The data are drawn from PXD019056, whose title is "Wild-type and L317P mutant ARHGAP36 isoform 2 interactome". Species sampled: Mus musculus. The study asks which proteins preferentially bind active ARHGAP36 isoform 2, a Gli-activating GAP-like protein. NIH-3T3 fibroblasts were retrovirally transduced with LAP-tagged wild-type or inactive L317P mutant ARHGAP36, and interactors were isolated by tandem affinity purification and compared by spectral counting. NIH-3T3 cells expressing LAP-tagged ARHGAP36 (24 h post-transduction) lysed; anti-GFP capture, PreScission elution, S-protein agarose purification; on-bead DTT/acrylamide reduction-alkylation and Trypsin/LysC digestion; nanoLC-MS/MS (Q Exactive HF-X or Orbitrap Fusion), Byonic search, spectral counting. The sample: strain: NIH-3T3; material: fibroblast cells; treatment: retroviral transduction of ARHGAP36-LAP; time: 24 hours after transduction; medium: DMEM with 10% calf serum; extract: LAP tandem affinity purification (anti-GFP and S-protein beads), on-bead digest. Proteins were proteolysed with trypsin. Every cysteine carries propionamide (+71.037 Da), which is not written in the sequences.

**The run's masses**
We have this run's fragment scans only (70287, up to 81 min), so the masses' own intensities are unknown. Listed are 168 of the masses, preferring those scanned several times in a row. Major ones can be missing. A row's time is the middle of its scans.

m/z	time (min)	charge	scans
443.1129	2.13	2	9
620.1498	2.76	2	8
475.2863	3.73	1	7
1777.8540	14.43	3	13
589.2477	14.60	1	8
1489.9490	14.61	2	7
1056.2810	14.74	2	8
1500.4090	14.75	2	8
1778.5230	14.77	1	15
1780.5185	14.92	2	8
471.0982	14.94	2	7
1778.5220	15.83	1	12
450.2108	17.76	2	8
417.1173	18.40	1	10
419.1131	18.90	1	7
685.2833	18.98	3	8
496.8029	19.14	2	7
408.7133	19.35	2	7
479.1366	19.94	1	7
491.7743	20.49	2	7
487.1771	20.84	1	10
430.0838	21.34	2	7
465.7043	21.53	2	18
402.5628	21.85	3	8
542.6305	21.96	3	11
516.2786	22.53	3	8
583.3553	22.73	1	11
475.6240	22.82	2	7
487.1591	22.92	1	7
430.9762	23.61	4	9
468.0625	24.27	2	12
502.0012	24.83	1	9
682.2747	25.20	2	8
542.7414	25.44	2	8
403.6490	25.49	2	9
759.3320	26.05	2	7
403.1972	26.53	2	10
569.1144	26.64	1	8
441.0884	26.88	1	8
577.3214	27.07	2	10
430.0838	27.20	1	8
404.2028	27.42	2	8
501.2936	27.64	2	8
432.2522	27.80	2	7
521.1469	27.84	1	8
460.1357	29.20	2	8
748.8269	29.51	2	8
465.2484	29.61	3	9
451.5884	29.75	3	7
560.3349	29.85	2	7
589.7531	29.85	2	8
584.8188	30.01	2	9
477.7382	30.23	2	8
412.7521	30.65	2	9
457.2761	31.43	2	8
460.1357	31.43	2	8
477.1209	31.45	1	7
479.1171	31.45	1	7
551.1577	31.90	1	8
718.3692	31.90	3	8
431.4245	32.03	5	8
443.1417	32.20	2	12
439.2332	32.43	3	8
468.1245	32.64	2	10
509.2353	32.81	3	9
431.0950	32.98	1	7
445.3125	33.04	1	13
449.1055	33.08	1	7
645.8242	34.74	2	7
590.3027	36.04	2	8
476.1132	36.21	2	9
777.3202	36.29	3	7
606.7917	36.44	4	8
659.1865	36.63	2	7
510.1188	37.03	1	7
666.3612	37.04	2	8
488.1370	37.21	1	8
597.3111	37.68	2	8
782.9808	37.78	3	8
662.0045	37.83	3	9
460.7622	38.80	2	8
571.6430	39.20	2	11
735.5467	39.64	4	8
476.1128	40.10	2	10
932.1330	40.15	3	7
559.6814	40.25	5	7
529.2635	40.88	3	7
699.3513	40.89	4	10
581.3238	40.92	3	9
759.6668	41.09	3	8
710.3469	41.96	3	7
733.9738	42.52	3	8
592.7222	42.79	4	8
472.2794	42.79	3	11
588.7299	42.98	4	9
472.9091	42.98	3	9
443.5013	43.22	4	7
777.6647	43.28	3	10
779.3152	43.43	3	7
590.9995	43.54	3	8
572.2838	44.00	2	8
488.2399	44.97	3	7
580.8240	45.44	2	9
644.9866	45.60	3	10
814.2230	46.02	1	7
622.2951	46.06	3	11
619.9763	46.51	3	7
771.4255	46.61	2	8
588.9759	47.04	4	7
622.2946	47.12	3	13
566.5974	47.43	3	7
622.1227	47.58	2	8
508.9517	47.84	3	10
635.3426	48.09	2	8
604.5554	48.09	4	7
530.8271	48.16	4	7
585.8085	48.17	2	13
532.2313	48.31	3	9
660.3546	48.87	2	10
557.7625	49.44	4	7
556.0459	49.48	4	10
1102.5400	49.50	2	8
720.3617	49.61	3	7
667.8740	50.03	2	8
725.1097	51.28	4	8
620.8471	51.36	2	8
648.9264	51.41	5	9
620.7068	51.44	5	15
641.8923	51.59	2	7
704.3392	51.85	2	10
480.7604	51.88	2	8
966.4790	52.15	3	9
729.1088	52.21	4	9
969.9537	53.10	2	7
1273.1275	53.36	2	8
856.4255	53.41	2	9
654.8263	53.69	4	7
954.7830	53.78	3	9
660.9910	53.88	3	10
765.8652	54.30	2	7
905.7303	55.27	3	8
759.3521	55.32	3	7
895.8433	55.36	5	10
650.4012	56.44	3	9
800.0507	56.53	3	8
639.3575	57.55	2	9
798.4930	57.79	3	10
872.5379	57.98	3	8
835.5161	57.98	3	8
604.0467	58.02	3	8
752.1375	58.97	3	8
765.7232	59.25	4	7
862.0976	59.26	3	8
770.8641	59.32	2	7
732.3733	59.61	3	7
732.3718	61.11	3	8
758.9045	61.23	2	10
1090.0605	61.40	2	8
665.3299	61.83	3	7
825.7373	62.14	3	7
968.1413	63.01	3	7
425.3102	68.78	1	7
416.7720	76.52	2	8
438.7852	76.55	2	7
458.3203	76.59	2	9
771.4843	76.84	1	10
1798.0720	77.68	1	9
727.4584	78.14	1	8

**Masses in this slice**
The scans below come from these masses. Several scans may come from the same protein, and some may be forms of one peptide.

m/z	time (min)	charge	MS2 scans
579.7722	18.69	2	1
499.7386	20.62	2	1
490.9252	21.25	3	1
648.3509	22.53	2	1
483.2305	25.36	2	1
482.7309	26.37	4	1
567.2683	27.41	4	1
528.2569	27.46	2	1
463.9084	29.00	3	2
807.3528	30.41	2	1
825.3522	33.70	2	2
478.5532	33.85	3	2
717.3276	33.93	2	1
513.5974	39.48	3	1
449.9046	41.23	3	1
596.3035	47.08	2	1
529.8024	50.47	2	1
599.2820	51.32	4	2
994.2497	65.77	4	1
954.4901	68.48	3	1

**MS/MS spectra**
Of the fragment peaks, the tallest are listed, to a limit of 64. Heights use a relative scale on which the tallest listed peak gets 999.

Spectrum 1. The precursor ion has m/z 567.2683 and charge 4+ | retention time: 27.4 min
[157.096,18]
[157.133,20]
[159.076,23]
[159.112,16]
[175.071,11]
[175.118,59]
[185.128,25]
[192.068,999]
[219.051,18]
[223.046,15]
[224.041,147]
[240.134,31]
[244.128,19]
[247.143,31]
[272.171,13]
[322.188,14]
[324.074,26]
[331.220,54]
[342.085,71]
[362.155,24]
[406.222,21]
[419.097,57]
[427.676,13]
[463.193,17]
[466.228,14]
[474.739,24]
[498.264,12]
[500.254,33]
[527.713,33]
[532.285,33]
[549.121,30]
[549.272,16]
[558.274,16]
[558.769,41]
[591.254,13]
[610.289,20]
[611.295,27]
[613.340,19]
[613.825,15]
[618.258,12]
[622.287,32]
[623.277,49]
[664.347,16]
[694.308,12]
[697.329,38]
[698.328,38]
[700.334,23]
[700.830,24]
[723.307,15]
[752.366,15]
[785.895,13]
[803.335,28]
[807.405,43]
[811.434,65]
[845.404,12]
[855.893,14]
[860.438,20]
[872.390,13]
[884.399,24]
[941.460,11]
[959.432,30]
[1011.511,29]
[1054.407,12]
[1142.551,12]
Labelled peaks: 175.118 -> y1, 500.254 -> y4, 613.340 -> y5, 811.434 -> y7, 406.222 -> y7²⁺, 1011.511 -> y9, 1142.551 -> y10, 855.893 -> y16²⁺, 884.399 -> y17²⁺, 622.287 -> y18³⁺, 159.076 -> b2, 240.134 -> b3-H2O
Candidate: ASVGSPGGSSEAHMAEPTLSTHR, probability 90%
Source protein: Signal-induced proliferation-associated 1-like protein 3 (Sipa1l3, G3X9J0)

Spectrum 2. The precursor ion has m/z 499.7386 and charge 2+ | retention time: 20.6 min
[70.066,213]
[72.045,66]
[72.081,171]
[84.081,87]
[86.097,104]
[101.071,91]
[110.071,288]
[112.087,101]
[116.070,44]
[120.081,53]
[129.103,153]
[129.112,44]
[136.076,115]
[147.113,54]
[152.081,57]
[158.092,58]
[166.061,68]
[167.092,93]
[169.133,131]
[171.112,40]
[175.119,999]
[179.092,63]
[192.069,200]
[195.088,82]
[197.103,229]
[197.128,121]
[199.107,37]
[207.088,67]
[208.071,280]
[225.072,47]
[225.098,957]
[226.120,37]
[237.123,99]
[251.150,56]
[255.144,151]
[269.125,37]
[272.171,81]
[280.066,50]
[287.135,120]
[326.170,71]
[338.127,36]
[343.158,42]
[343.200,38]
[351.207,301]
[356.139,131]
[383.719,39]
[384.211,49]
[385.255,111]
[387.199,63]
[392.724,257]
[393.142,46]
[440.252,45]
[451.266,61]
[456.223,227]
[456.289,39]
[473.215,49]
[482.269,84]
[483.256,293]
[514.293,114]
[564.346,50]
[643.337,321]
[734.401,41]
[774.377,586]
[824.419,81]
Labelled peaks: 175.119 -> y1, 272.171 -> y2, 385.255 -> y3, 514.293 -> y4, 643.337 -> y5, 774.377 -> y6, 456.223 -> y7²⁺, 225.098 -> b2, 356.139 -> b3, 158.092 -> y1-NH3, 255.144 -> y2-NH3, 207.088 -> b2-H2O, 338.127 -> b3-H2O, 197.103 -> a2, 70.066 -> imm. P, 86.097 -> imm. L/I, 110.071 -> imm. H, 112.087 -> imm. R-NH3, 129.112 -> imm. R
Candidate: SHMEELPR, probability 99%
Source protein: Unconventional myosin-IXb (Myo9b, Q9QY06)

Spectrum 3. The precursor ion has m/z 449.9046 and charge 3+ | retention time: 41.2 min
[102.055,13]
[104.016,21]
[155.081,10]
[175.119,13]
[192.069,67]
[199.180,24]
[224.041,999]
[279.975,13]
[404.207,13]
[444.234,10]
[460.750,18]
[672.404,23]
Labelled peaks: 175.119 -> y1, 404.207 -> y6²⁺, 460.750 -> y7²⁺, 444.234 -> prec-NH3³⁺, 102.055 -> imm. E
Candidate: QAEVLAEFERR, probability 90%
Source protein: U4/U6 small nuclear ribonucleoprotein Prp4 (Prpf4, Q9DAW6)

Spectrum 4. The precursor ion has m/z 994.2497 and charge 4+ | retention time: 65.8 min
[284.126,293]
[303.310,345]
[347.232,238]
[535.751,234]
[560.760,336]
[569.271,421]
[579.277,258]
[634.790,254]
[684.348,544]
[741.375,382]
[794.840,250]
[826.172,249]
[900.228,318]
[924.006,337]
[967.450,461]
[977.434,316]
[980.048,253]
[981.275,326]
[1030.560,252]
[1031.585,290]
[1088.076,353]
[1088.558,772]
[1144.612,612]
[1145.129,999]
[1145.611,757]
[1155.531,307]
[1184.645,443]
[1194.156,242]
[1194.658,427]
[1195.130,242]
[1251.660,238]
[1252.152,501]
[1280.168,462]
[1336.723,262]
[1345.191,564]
Labelled peaks: 347.232 -> y3, 1030.560 -> y9, 1184.645 -> y11, 980.048 -> y18²⁺, 1088.076 -> y20²⁺, 1144.612 -> y21²⁺, 1194.156 -> y22²⁺, 1251.660 -> y23²⁺, 1280.168 -> y24²⁺, 684.348 -> b6, 741.375 -> b7, 967.450 -> b9, 1155.531 -> b11, 569.271 -> b11-H2O²⁺, 634.790 -> b12-H2O²⁺, 1194.658 -> y22²⁺ M+1, 1252.152 -> y23²⁺ M+1
Candidate: MRGPELGPETSMEGDVLDTLEALGYKGPLLEEQALSK, probability 90%
Source protein: Protein FAM98B (Fam98b, Q80VD1)

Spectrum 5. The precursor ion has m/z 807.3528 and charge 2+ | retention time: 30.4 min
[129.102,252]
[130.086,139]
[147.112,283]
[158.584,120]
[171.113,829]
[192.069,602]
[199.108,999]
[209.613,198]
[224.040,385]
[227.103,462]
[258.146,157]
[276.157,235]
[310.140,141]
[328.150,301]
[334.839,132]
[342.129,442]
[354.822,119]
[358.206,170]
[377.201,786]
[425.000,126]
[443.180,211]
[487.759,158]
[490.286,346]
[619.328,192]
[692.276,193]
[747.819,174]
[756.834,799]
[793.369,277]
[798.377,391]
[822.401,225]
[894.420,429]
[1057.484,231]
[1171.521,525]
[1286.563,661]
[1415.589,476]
Labelled peaks: 147.112 -> y1, 276.157 -> y2, 377.201 -> y3, 490.286 -> y4, 619.328 -> y5, 793.369 -> y6, 894.420 -> y7, 1057.484 -> y8, 1171.521 -> y10, 1286.563 -> y11, 1415.589 -> y12, 756.834 -> y13²⁺, 199.108 -> b2, 328.150 -> b3, 443.180 -> b4, 129.102 -> y1-H2O, 130.086 -> y1-NH3, 258.146 -> y2-H2O, 747.819 -> y13-H2O²⁺, 310.140 -> b3-H2O, 171.113 -> a2, 227.103 -> PE internal, 342.129 -> PED internal
Candidate: TPEDGGYTCEITEK, probability 99%
Source protein: Microtubule-associated protein 1B (Map1b, P14873)

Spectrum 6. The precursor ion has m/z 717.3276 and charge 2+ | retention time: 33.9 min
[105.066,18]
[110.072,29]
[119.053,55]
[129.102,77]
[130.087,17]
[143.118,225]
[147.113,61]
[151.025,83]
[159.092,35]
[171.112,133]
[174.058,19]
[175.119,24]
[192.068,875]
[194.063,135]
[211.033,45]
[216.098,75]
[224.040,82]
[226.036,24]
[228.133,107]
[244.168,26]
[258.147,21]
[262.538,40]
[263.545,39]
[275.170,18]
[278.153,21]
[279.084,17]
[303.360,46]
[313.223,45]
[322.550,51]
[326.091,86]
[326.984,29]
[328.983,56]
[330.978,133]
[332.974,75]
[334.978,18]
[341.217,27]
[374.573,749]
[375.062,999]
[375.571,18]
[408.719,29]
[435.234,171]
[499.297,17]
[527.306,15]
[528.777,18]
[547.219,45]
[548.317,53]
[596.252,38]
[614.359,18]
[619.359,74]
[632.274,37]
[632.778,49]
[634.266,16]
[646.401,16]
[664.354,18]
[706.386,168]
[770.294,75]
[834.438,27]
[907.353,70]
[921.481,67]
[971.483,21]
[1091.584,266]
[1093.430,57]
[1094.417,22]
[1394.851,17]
Labelled peaks: 147.113 -> y1, 278.153 -> y2, 596.252 -> y5, 770.294 -> y6, 907.353 -> y7, 1093.430 -> y8, 547.219 -> y8²⁺, 632.274 -> y10²⁺, 171.112 -> b2, 228.133 -> b3, 341.217 -> b4, 664.354 -> b6, 129.102 -> y1-H2O, 130.087 -> y1-NH3, 143.118 -> a2, 313.223 -> a4, 110.072 -> imm. H, 159.092 -> imm. W, 632.778 -> y10²⁺ M+1
Candidate: AVGIWHCGSCMK, probability 99%
Source protein: Large ribosomal subunit protein eL43 (Rpl37a, P61514)

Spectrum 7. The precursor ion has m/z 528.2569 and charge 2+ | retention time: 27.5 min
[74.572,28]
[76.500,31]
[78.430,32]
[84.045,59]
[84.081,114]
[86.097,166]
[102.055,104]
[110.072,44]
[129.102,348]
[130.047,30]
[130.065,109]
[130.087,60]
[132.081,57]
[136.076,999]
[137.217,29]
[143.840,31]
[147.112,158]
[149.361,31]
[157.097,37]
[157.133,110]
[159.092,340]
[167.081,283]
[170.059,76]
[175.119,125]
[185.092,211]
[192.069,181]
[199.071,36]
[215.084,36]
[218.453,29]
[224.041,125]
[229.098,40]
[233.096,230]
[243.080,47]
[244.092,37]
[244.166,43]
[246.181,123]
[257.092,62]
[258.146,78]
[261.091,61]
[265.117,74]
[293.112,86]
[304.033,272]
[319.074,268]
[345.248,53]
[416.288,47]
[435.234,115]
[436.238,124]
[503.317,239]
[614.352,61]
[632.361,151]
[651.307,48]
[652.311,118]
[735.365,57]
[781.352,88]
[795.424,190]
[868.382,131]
Labelled peaks: 147.112 -> y1, 246.181 -> y2, 345.248 -> y3, 416.288 -> y4, 503.317 -> y5, 632.361 -> y6, 795.424 -> y7, 261.091 -> b2, 129.102 -> y1-H2O, 130.087 -> y1-NH3, 614.352 -> y6-H2O, 243.080 -> b2-H2O, 102.055 -> a1, 233.096 -> a2, 258.146 -> SAV internal, 84.045 -> imm. E-H2O, 84.081 -> imm. K-NH3, 136.076 -> imm. Y
Candidate: EMYESAVVK, probability 99%
Source protein: Bromodomain adjacent to zinc finger domain protein 1A (Baz1a, O88379)

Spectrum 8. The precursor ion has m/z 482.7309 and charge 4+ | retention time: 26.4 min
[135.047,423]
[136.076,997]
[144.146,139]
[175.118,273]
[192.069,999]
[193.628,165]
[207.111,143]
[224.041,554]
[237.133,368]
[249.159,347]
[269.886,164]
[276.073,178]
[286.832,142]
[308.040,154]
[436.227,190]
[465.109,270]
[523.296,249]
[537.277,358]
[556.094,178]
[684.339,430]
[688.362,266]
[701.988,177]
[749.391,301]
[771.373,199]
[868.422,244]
Labelled peaks: 175.118 -> y1, 436.227 -> y3, 537.277 -> y4, 684.339 -> y5, 771.373 -> y6, 868.422 -> y7
Candidate: KGADHTPEHSPSFTNFR, probability 90%
Source protein: Bromodomain adjacent to zinc finger domain protein 1A (Baz1a, O88379)

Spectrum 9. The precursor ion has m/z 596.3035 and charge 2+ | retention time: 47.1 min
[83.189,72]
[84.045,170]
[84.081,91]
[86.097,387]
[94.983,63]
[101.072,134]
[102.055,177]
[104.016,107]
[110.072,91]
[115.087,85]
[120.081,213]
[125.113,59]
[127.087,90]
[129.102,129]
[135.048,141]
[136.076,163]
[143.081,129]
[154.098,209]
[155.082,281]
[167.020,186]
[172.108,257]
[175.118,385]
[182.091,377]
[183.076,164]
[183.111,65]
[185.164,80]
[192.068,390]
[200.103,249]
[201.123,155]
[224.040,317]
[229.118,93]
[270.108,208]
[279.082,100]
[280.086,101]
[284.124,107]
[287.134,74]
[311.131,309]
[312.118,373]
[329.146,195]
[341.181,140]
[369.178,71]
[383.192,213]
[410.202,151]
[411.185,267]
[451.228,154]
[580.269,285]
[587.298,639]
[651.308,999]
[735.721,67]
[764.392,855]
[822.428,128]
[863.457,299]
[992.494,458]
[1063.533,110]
Labelled peaks: 175.118 -> y1, 451.228 -> y3, 580.269 -> y4, 651.308 -> y5, 764.392 -> y6, 863.457 -> y7, 992.494 -> y8, 1063.533 -> y9, 200.103 -> b2, 329.146 -> b3, 287.134 -> y2-NH3, 182.091 -> b2-H2O, 183.076 -> b2-NH3, 311.131 -> b3-H2O, 312.118 -> b3-NH3, 410.202 -> b4-H2O, 411.185 -> b4-NH3, 101.072 -> a1, 172.108 -> a2, 587.298 -> prec-H2O²⁺, 201.123 -> EV-CO internal, 229.118 -> EV internal, 84.045 -> imm. E-H2O, 86.097 -> imm. L/I, 102.055 -> imm. E, 120.081 -> imm. F
Candidate: QAEVLAEFER, probability 99%
Source protein: U4/U6 small nuclear ribonucleoprotein Prp4 (Prpf4, Q9DAW6)

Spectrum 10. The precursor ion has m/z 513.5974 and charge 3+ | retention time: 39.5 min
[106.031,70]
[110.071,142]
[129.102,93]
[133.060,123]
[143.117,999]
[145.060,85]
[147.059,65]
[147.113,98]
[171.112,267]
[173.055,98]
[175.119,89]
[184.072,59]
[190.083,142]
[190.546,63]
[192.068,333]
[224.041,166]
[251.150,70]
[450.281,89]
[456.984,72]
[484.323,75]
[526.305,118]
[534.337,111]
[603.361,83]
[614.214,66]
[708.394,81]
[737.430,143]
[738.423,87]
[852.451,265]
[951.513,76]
Labelled peaks: 147.113 -> y1, 450.281 -> y3, 737.430 -> y6, 852.451 -> y7, 951.513 -> y8, 171.112 -> b2, 129.102 -> y1-H2O, 143.117 -> a2, 145.060 -> GS internal, 173.055 -> GD internal
Candidate: GLGSGDTVDSSIFRK, probability 90%
Source protein: Signal-induced proliferation-associated 1-like protein 3 (Sipa1l3, G3X9J0)

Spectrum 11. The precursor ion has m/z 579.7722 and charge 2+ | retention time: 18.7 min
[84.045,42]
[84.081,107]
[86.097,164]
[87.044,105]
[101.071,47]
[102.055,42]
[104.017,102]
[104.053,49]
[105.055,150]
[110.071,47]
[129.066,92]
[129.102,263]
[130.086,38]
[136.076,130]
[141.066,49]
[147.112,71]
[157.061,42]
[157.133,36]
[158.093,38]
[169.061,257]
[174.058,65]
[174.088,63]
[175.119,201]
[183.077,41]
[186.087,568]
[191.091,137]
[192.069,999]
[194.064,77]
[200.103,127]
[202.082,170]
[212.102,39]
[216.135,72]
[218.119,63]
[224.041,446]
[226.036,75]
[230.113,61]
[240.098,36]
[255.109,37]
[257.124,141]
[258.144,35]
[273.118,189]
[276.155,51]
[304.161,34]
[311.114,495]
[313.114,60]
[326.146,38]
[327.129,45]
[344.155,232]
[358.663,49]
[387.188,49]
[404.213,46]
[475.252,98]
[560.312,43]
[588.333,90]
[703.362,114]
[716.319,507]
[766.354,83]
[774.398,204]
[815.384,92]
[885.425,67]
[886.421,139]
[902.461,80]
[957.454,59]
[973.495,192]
Labelled peaks: 175.119 -> y1, 304.161 -> y2, 716.319 -> y6, 358.663 -> y6²⁺, 815.384 -> y7, 886.421 -> y8, 957.454 -> y9, 202.082 -> b2, 273.118 -> b3, 344.155 -> b4, 158.093 -> y1-NH3, 255.109 -> b3-H2O, 326.146 -> b4-H2O, 327.129 -> b4-NH3, 174.088 -> a2, 212.102 -> SAA-H2O internal, 230.113 -> SAA internal, 84.045 -> imm. E-H2O, 102.055 -> imm. E
Candidate: NSAAVPGEEER, probability 99%
Source protein: a variant or close relative of Bromodomain adjacent to zinc finger domain protein 1A (Baz1a, O88379)
Likely interfering peptide: GQAQADLAQEK, 2+, precursor 579.79. Ions: 147.112 -> y1, 186.087 -> b2, 257.124 -> b3, 276.155 -> y2, 404.213 -> y3, 475.252 -> y4, 588.333 -> y5, 703.362 -> y6, 774.398 -> y7, 902.461 -> y8, 973.495 -> y9

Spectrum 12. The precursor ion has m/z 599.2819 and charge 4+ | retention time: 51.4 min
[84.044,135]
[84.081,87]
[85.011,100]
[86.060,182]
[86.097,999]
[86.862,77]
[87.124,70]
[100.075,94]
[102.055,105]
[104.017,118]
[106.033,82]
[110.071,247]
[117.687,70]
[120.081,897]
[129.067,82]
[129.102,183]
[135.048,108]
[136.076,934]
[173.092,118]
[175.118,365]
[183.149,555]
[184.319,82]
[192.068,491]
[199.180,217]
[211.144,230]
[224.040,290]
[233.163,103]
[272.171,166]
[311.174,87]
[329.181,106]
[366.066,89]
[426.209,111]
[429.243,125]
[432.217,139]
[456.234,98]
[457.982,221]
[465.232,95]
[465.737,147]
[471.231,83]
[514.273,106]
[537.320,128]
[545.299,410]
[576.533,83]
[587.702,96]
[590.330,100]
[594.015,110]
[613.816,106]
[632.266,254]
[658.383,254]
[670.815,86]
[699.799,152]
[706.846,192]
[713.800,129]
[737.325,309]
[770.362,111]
Labelled peaks: 175.118 -> y1, 432.217 -> y3, 545.299 -> y4, 658.383 -> y5, 471.231 -> b4, 737.325 -> b6, 632.266 -> b11²⁺, 713.800 -> b12²⁺, 84.044 -> imm. E-H2O, 86.097 -> imm. L/I, 102.055 -> imm. E, 110.071 -> imm. H, 120.081 -> imm. F, 136.076 -> imm. Y
Candidate: RAQDEHPQEDGYYFLLQER, probability 90%
Source protein: Unconventional myosin-IXb (Myo9b, Q9QY06)

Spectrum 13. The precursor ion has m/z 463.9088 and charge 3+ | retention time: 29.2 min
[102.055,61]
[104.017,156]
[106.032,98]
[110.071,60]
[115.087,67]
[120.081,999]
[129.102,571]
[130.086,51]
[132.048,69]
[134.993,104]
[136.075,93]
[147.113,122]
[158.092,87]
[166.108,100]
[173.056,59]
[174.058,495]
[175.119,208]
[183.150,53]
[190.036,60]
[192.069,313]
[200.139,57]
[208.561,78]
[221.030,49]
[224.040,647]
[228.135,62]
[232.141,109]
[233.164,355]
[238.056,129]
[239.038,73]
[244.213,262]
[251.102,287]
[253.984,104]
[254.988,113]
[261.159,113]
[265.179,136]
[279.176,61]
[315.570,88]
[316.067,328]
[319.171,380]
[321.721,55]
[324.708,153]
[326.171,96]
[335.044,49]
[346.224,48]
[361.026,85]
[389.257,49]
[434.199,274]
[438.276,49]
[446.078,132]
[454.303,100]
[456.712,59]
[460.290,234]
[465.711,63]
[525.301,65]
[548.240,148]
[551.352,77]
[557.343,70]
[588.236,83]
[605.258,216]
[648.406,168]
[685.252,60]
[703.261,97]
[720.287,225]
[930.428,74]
Labelled peaks: 175.119 -> y1, 232.141 -> y2, 319.171 -> y3, 434.199 -> y4, 548.240 -> y5, 605.258 -> y6, 720.287 -> y7, 930.428 -> y9, 465.711 -> y9²⁺, 261.159 -> b2, 389.257 -> b3, 460.290 -> b4, 557.343 -> b5, 279.176 -> b5²⁺, 158.092 -> y1-NH3, 588.236 -> y6-NH3, 703.261 -> y7-NH3, 456.712 -> y9-H2O²⁺, 233.164 -> a2, 326.171 -> PLD internal, 120.081 -> imm. F
Candidate: FLKAPLDGNDSGR, probability 99%
Source protein: Bromodomain adjacent to zinc finger domain protein 1A (Baz1a, O88379)

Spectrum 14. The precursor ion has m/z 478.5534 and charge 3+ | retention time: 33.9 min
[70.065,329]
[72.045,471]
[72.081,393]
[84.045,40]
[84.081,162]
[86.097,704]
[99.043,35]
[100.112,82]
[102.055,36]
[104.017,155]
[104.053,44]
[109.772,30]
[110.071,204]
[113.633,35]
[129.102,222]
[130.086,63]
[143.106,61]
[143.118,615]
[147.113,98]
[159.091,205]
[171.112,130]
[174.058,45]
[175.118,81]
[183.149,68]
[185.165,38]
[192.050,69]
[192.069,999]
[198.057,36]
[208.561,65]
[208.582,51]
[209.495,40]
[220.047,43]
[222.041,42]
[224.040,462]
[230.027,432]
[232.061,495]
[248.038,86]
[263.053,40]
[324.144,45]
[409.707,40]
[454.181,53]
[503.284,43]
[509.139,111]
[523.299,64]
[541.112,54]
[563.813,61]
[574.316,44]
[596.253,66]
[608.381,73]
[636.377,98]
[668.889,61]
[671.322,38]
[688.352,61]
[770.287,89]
The same neutral mass as scan 6, at another charge and at about the same time. Recurring here: scan 6's b2, y1, y5 and y6.
Labelled peaks: 147.113 -> y1, 596.253 -> y5, 770.287 -> y6, 454.181 -> y7²⁺, 171.112 -> b2, 129.102 -> y1-H2O, 130.086 -> y1-NH3, 143.118 -> a2, 72.081 -> imm. V, 84.081 -> imm. K-NH3, 86.097 -> imm. L/I, 104.053 -> imm. M, 110.071 -> imm. H, 159.091 -> imm. W
Candidate: AVGIWHCGSCMK, probability 90%
Source protein: Large ribosomal subunit protein eL43 (Rpl37a, P61514)

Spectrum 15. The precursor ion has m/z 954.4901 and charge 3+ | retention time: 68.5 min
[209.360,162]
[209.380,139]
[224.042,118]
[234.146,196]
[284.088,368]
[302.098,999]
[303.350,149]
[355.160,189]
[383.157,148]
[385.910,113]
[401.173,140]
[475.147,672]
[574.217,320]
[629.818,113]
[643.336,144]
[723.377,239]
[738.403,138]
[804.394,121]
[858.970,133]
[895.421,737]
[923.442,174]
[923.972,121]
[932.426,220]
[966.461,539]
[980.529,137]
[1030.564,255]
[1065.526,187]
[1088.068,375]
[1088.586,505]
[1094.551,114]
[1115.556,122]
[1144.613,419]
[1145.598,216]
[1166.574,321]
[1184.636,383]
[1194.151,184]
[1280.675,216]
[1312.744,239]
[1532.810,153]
Against scan 4, the neutral mass is about 1112.52 Da lighter. The peaks in common include that scan's y9, y11, y20²⁺, y21²⁺ and y22²⁺.
Labelled peaks: 234.146 -> y2, 804.394 -> y7, 1030.564 -> y9, 1184.636 -> y11, 1312.744 -> y12, 738.403 -> y13²⁺, 1532.810 -> y14, 858.970 -> y16²⁺, 1088.068 -> y20²⁺, 1144.613 -> y21²⁺, 1194.151 -> y22²⁺, 475.147 -> b4, 574.217 -> b5, 284.088 -> EGD-H2O internal, 302.098 -> EGD internal
Candidate: [+42.0106]-MEGDVLDTLEALGYKGPLLEEQALSK, probability 90%
Source protein: Protein FAM98B (Fam98b, Q80VD1)

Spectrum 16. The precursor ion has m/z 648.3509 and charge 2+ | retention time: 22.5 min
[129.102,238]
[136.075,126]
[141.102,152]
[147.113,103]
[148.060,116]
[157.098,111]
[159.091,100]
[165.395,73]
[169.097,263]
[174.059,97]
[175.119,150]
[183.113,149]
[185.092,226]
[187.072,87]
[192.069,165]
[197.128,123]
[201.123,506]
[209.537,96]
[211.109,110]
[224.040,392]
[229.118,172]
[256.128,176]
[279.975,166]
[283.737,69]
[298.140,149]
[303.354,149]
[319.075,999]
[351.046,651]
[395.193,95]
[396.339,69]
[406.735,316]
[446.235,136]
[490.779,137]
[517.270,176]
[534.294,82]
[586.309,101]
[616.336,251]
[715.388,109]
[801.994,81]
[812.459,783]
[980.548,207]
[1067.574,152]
Labelled peaks: 147.113 -> y1, 446.235 -> y4, 517.270 -> y5, 616.336 -> y6, 812.459 -> y8, 406.735 -> y8²⁺, 980.548 -> y10, 490.779 -> y10²⁺, 1067.574 -> y11, 534.294 -> y11²⁺, 229.118 -> b2, 129.102 -> y1-H2O, 211.109 -> b2-H2O, 298.140 -> b3-H2O, 395.193 -> b4-H2O, 201.123 -> a2, 256.128 -> SPA internal
Candidate: EVSPAPVVAGQNK, probability 99%
Source protein: Signal-induced proliferation-associated 1-like protein 3 (Sipa1l3, G3X9J0)

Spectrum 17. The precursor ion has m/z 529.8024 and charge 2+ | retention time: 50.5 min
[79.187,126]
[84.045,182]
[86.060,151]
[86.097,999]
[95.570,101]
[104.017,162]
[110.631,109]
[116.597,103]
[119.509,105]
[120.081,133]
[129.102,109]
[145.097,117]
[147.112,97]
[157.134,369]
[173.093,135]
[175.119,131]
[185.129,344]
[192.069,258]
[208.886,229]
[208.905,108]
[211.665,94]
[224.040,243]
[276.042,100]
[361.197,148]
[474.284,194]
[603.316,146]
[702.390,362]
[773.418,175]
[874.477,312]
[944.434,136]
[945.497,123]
Labelled peaks: 175.119 -> y1, 361.197 -> y2, 474.284 -> y3, 603.316 -> y4, 702.390 -> y5, 773.418 -> y6, 874.477 -> y7, 945.497 -> y8, 185.129 -> b2, 157.134 -> a2, 145.097 -> AT-CO internal, 173.093 -> AT internal, 84.045 -> imm. E-H2O, 86.097 -> imm. L/I
Candidate: LATAVEIWR, probability 99%
Source protein: Unconventional myosin-IXb (Myo9b, Q9QY06)

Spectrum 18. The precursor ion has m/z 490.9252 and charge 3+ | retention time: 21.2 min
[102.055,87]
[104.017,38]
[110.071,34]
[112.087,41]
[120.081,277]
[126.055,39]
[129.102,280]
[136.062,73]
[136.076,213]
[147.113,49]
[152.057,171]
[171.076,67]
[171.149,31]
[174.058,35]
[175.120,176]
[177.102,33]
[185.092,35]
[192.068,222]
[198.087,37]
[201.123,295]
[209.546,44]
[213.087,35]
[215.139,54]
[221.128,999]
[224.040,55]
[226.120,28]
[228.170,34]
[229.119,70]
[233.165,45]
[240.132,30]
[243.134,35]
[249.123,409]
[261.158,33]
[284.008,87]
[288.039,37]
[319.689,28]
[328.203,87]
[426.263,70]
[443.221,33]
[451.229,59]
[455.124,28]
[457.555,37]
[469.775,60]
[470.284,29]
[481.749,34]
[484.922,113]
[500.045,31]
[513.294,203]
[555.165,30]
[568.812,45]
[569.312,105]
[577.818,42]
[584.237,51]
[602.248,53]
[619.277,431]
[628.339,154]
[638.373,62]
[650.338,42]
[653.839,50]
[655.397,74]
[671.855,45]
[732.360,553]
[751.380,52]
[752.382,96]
Labelled peaks: 175.120 -> y1, 655.397 -> y5, 328.203 -> y5²⁺, 426.263 -> y7²⁺, 469.775 -> y8²⁺, 513.294 -> y9²⁺, 577.818 -> y10²⁺, 628.339 -> y11²⁺, 671.855 -> y12²⁺, 638.373 -> y5-NH3, 319.689 -> y5-NH3²⁺, 568.812 -> y10-H2O²⁺, 198.087 -> b2-H2O, 484.922 -> prec-H2O³⁺, 102.055 -> imm. E, 112.087 -> imm. R-NH3
Candidate: QSTESSPVPLNRR, probability 99%
Source protein: Bromodomain adjacent to zinc finger domain protein 1A (Baz1a, O88379)

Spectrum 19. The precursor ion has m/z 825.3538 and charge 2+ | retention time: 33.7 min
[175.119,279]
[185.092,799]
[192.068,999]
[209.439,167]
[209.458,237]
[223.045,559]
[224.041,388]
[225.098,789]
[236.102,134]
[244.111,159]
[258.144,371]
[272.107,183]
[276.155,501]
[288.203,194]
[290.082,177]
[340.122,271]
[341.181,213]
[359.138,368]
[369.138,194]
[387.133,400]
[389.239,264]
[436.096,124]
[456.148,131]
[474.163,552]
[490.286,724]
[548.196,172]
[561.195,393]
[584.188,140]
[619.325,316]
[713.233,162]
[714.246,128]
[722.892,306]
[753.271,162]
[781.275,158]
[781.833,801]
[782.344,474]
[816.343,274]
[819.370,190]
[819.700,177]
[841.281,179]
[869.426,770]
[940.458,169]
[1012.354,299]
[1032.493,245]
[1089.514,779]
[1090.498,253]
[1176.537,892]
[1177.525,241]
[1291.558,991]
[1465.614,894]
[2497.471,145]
Labelled peaks: 276.155 -> y2, 389.239 -> y3, 490.286 -> y4, 619.325 -> y5, 869.426 -> y7, 1032.493 -> y8, 1089.514 -> y9, 1176.537 -> y10, 1291.558 -> y11, 1465.614 -> y12, 781.833 -> y13²⁺, 185.092 -> b2, 359.138 -> b3, 474.163 -> b4, 561.195 -> b5, 781.275 -> b7, 258.144 -> y2-H2O, 456.148 -> b4-H2O, 816.343 -> prec-H2O²⁺, 244.111 -> PC-CO internal, 272.107 -> PC internal, 290.082 -> CD internal, 387.133 -> PCD internal
Candidate: SPCDSGYSYETIEK, probability 99%
Source protein: Microtubule-associated protein 1B (Map1b, P14873)

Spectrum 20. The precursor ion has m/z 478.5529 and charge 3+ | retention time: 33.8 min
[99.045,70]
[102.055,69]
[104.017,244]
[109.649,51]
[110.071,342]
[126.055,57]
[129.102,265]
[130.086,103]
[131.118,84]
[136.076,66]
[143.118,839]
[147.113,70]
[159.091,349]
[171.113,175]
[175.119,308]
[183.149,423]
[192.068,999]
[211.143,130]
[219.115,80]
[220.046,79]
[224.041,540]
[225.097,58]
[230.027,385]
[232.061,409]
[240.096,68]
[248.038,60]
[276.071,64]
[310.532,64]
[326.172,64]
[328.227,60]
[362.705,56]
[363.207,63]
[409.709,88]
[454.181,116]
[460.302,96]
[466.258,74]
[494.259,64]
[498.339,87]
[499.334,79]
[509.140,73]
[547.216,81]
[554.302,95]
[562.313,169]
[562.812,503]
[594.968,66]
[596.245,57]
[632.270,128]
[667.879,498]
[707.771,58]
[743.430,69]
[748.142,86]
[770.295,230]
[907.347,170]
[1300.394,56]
The same precursor as scan 14 and at about the same time. The peaks in common include scan 14's b2, y1, y5, y6 and y7²⁺.
Labelled peaks: 147.113 -> y1, 596.245 -> y5, 770.295 -> y6, 907.347 -> y7, 454.181 -> y7²⁺, 547.216 -> y8²⁺, 632.270 -> y10²⁺, 171.113 -> b2, 129.102 -> y1-H2O, 130.086 -> y1-NH3, 143.118 -> a2, 110.071 -> imm. H, 159.091 -> imm. W
Candidate: AVGIWHCGSCMK, probability 99%
Source protein: Large ribosomal subunit protein eL43 (Rpl37a, P61514)

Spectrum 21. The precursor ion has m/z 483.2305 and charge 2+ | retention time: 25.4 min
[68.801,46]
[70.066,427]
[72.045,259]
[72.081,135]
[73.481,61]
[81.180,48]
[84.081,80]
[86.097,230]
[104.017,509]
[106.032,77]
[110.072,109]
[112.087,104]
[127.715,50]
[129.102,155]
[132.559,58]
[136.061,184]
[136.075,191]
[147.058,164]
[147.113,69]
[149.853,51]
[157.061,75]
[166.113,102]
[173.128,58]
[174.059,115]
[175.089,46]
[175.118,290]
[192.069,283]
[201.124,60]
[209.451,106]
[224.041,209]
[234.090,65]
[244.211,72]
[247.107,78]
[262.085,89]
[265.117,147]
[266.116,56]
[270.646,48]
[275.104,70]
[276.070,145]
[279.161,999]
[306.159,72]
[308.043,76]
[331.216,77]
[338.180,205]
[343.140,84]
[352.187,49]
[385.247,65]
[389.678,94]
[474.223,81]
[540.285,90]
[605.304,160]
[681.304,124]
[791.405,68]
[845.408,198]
Labelled peaks: 175.118 -> y1, 306.159 -> y2, 605.304 -> y5, 791.405 -> y7, 262.085 -> b2, 343.140 -> b3-H2O, 147.058 -> a1, 234.090 -> a2, 474.223 -> prec-H2O²⁺, 72.081 -> imm. V, 112.087 -> imm. R-NH3
Candidate: CSVAVEMR, probability 95%
Source protein: Kinesin-like protein KIF23 (Kif23, E9Q5G3)

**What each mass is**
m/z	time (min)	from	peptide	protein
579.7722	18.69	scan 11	NSAAVPGEEER	a variant or close relative of Baz1a
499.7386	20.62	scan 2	SHMEELPR	Myo9b
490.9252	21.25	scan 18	QSTESSPVPLNRR	Baz1a
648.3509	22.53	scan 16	EVSPAPVVAGQNK	Sipa1l3
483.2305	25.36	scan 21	CSVAVEMR	Kif23
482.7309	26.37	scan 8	KGADHTPEHSPSFTNFR	Baz1a
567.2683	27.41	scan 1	ASVGSPGGSSEAHMAEPTLSTHR	Sipa1l3
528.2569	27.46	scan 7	EMYESAVVK	Baz1a
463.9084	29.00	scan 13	FLKAPLDGNDSGR	Baz1a
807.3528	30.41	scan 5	TPEDGGYTCEITEK	Map1b
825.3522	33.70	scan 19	SPCDSGYSYETIEK	Map1b
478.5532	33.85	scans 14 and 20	AVGIWHCGSCMK	Rpl37a
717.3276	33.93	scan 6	AVGIWHCGSCMK	Rpl37a
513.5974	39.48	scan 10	GLGSGDTVDSSIFRK	Sipa1l3
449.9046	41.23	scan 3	QAEVLAEFERR	Prpf4
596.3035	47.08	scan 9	QAEVLAEFER	Prpf4
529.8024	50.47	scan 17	LATAVEIWR	Myo9b
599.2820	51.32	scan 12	RAQDEHPQEDGYYFLLQER	Myo9b
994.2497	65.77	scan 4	MRGPELGPETSMEGDVLDTLEALGYKGPLLEEQALSK	Fam98b
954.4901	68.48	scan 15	[+42.0106]-MEGDVLDTLEALGYKGPLLEEQALSK	Fam98b

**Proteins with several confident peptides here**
- Scans 1, 10 and 16: 3 peptides of Signal-induced proliferation-associated 1-like protein 3 (Sipa1l3, G3X9J0). These scans cover residues 283-297, 440-462 and 1356-1368 of its 1776 residues.
- Scans 2, 12 and 17: 3 peptides of Unconventional myosin-IXb (Myo9b, Q9QY06). These scans cover residues 94-112, 722-729 and 1282-1290 of its 2114 residues.
- Scans 3 and 9: 2 peptides of U4/U6 small nuclear ribonucleoprotein Prp4 (Prpf4, Q9DAW6). These scans cover residues 82-92 of its 521 residues.
- Scans 4 and 15: 2 peptides of Protein FAM98B (Fam98b, Q80VD1). These scans cover residues 1-37 of its 429 residues.
- Scans 5 and 19: 2 peptides of Microtubule-associated protein 1B (Map1b, P14873). These scans cover residues 1911-1924 and 1928-1941 of its 2464 residues.
- Scans 7, 8, 11, 13 and 18: 5 peptides of Bromodomain adjacent to zinc finger domain protein 1A (Baz1a, O88379) or of its close relatives.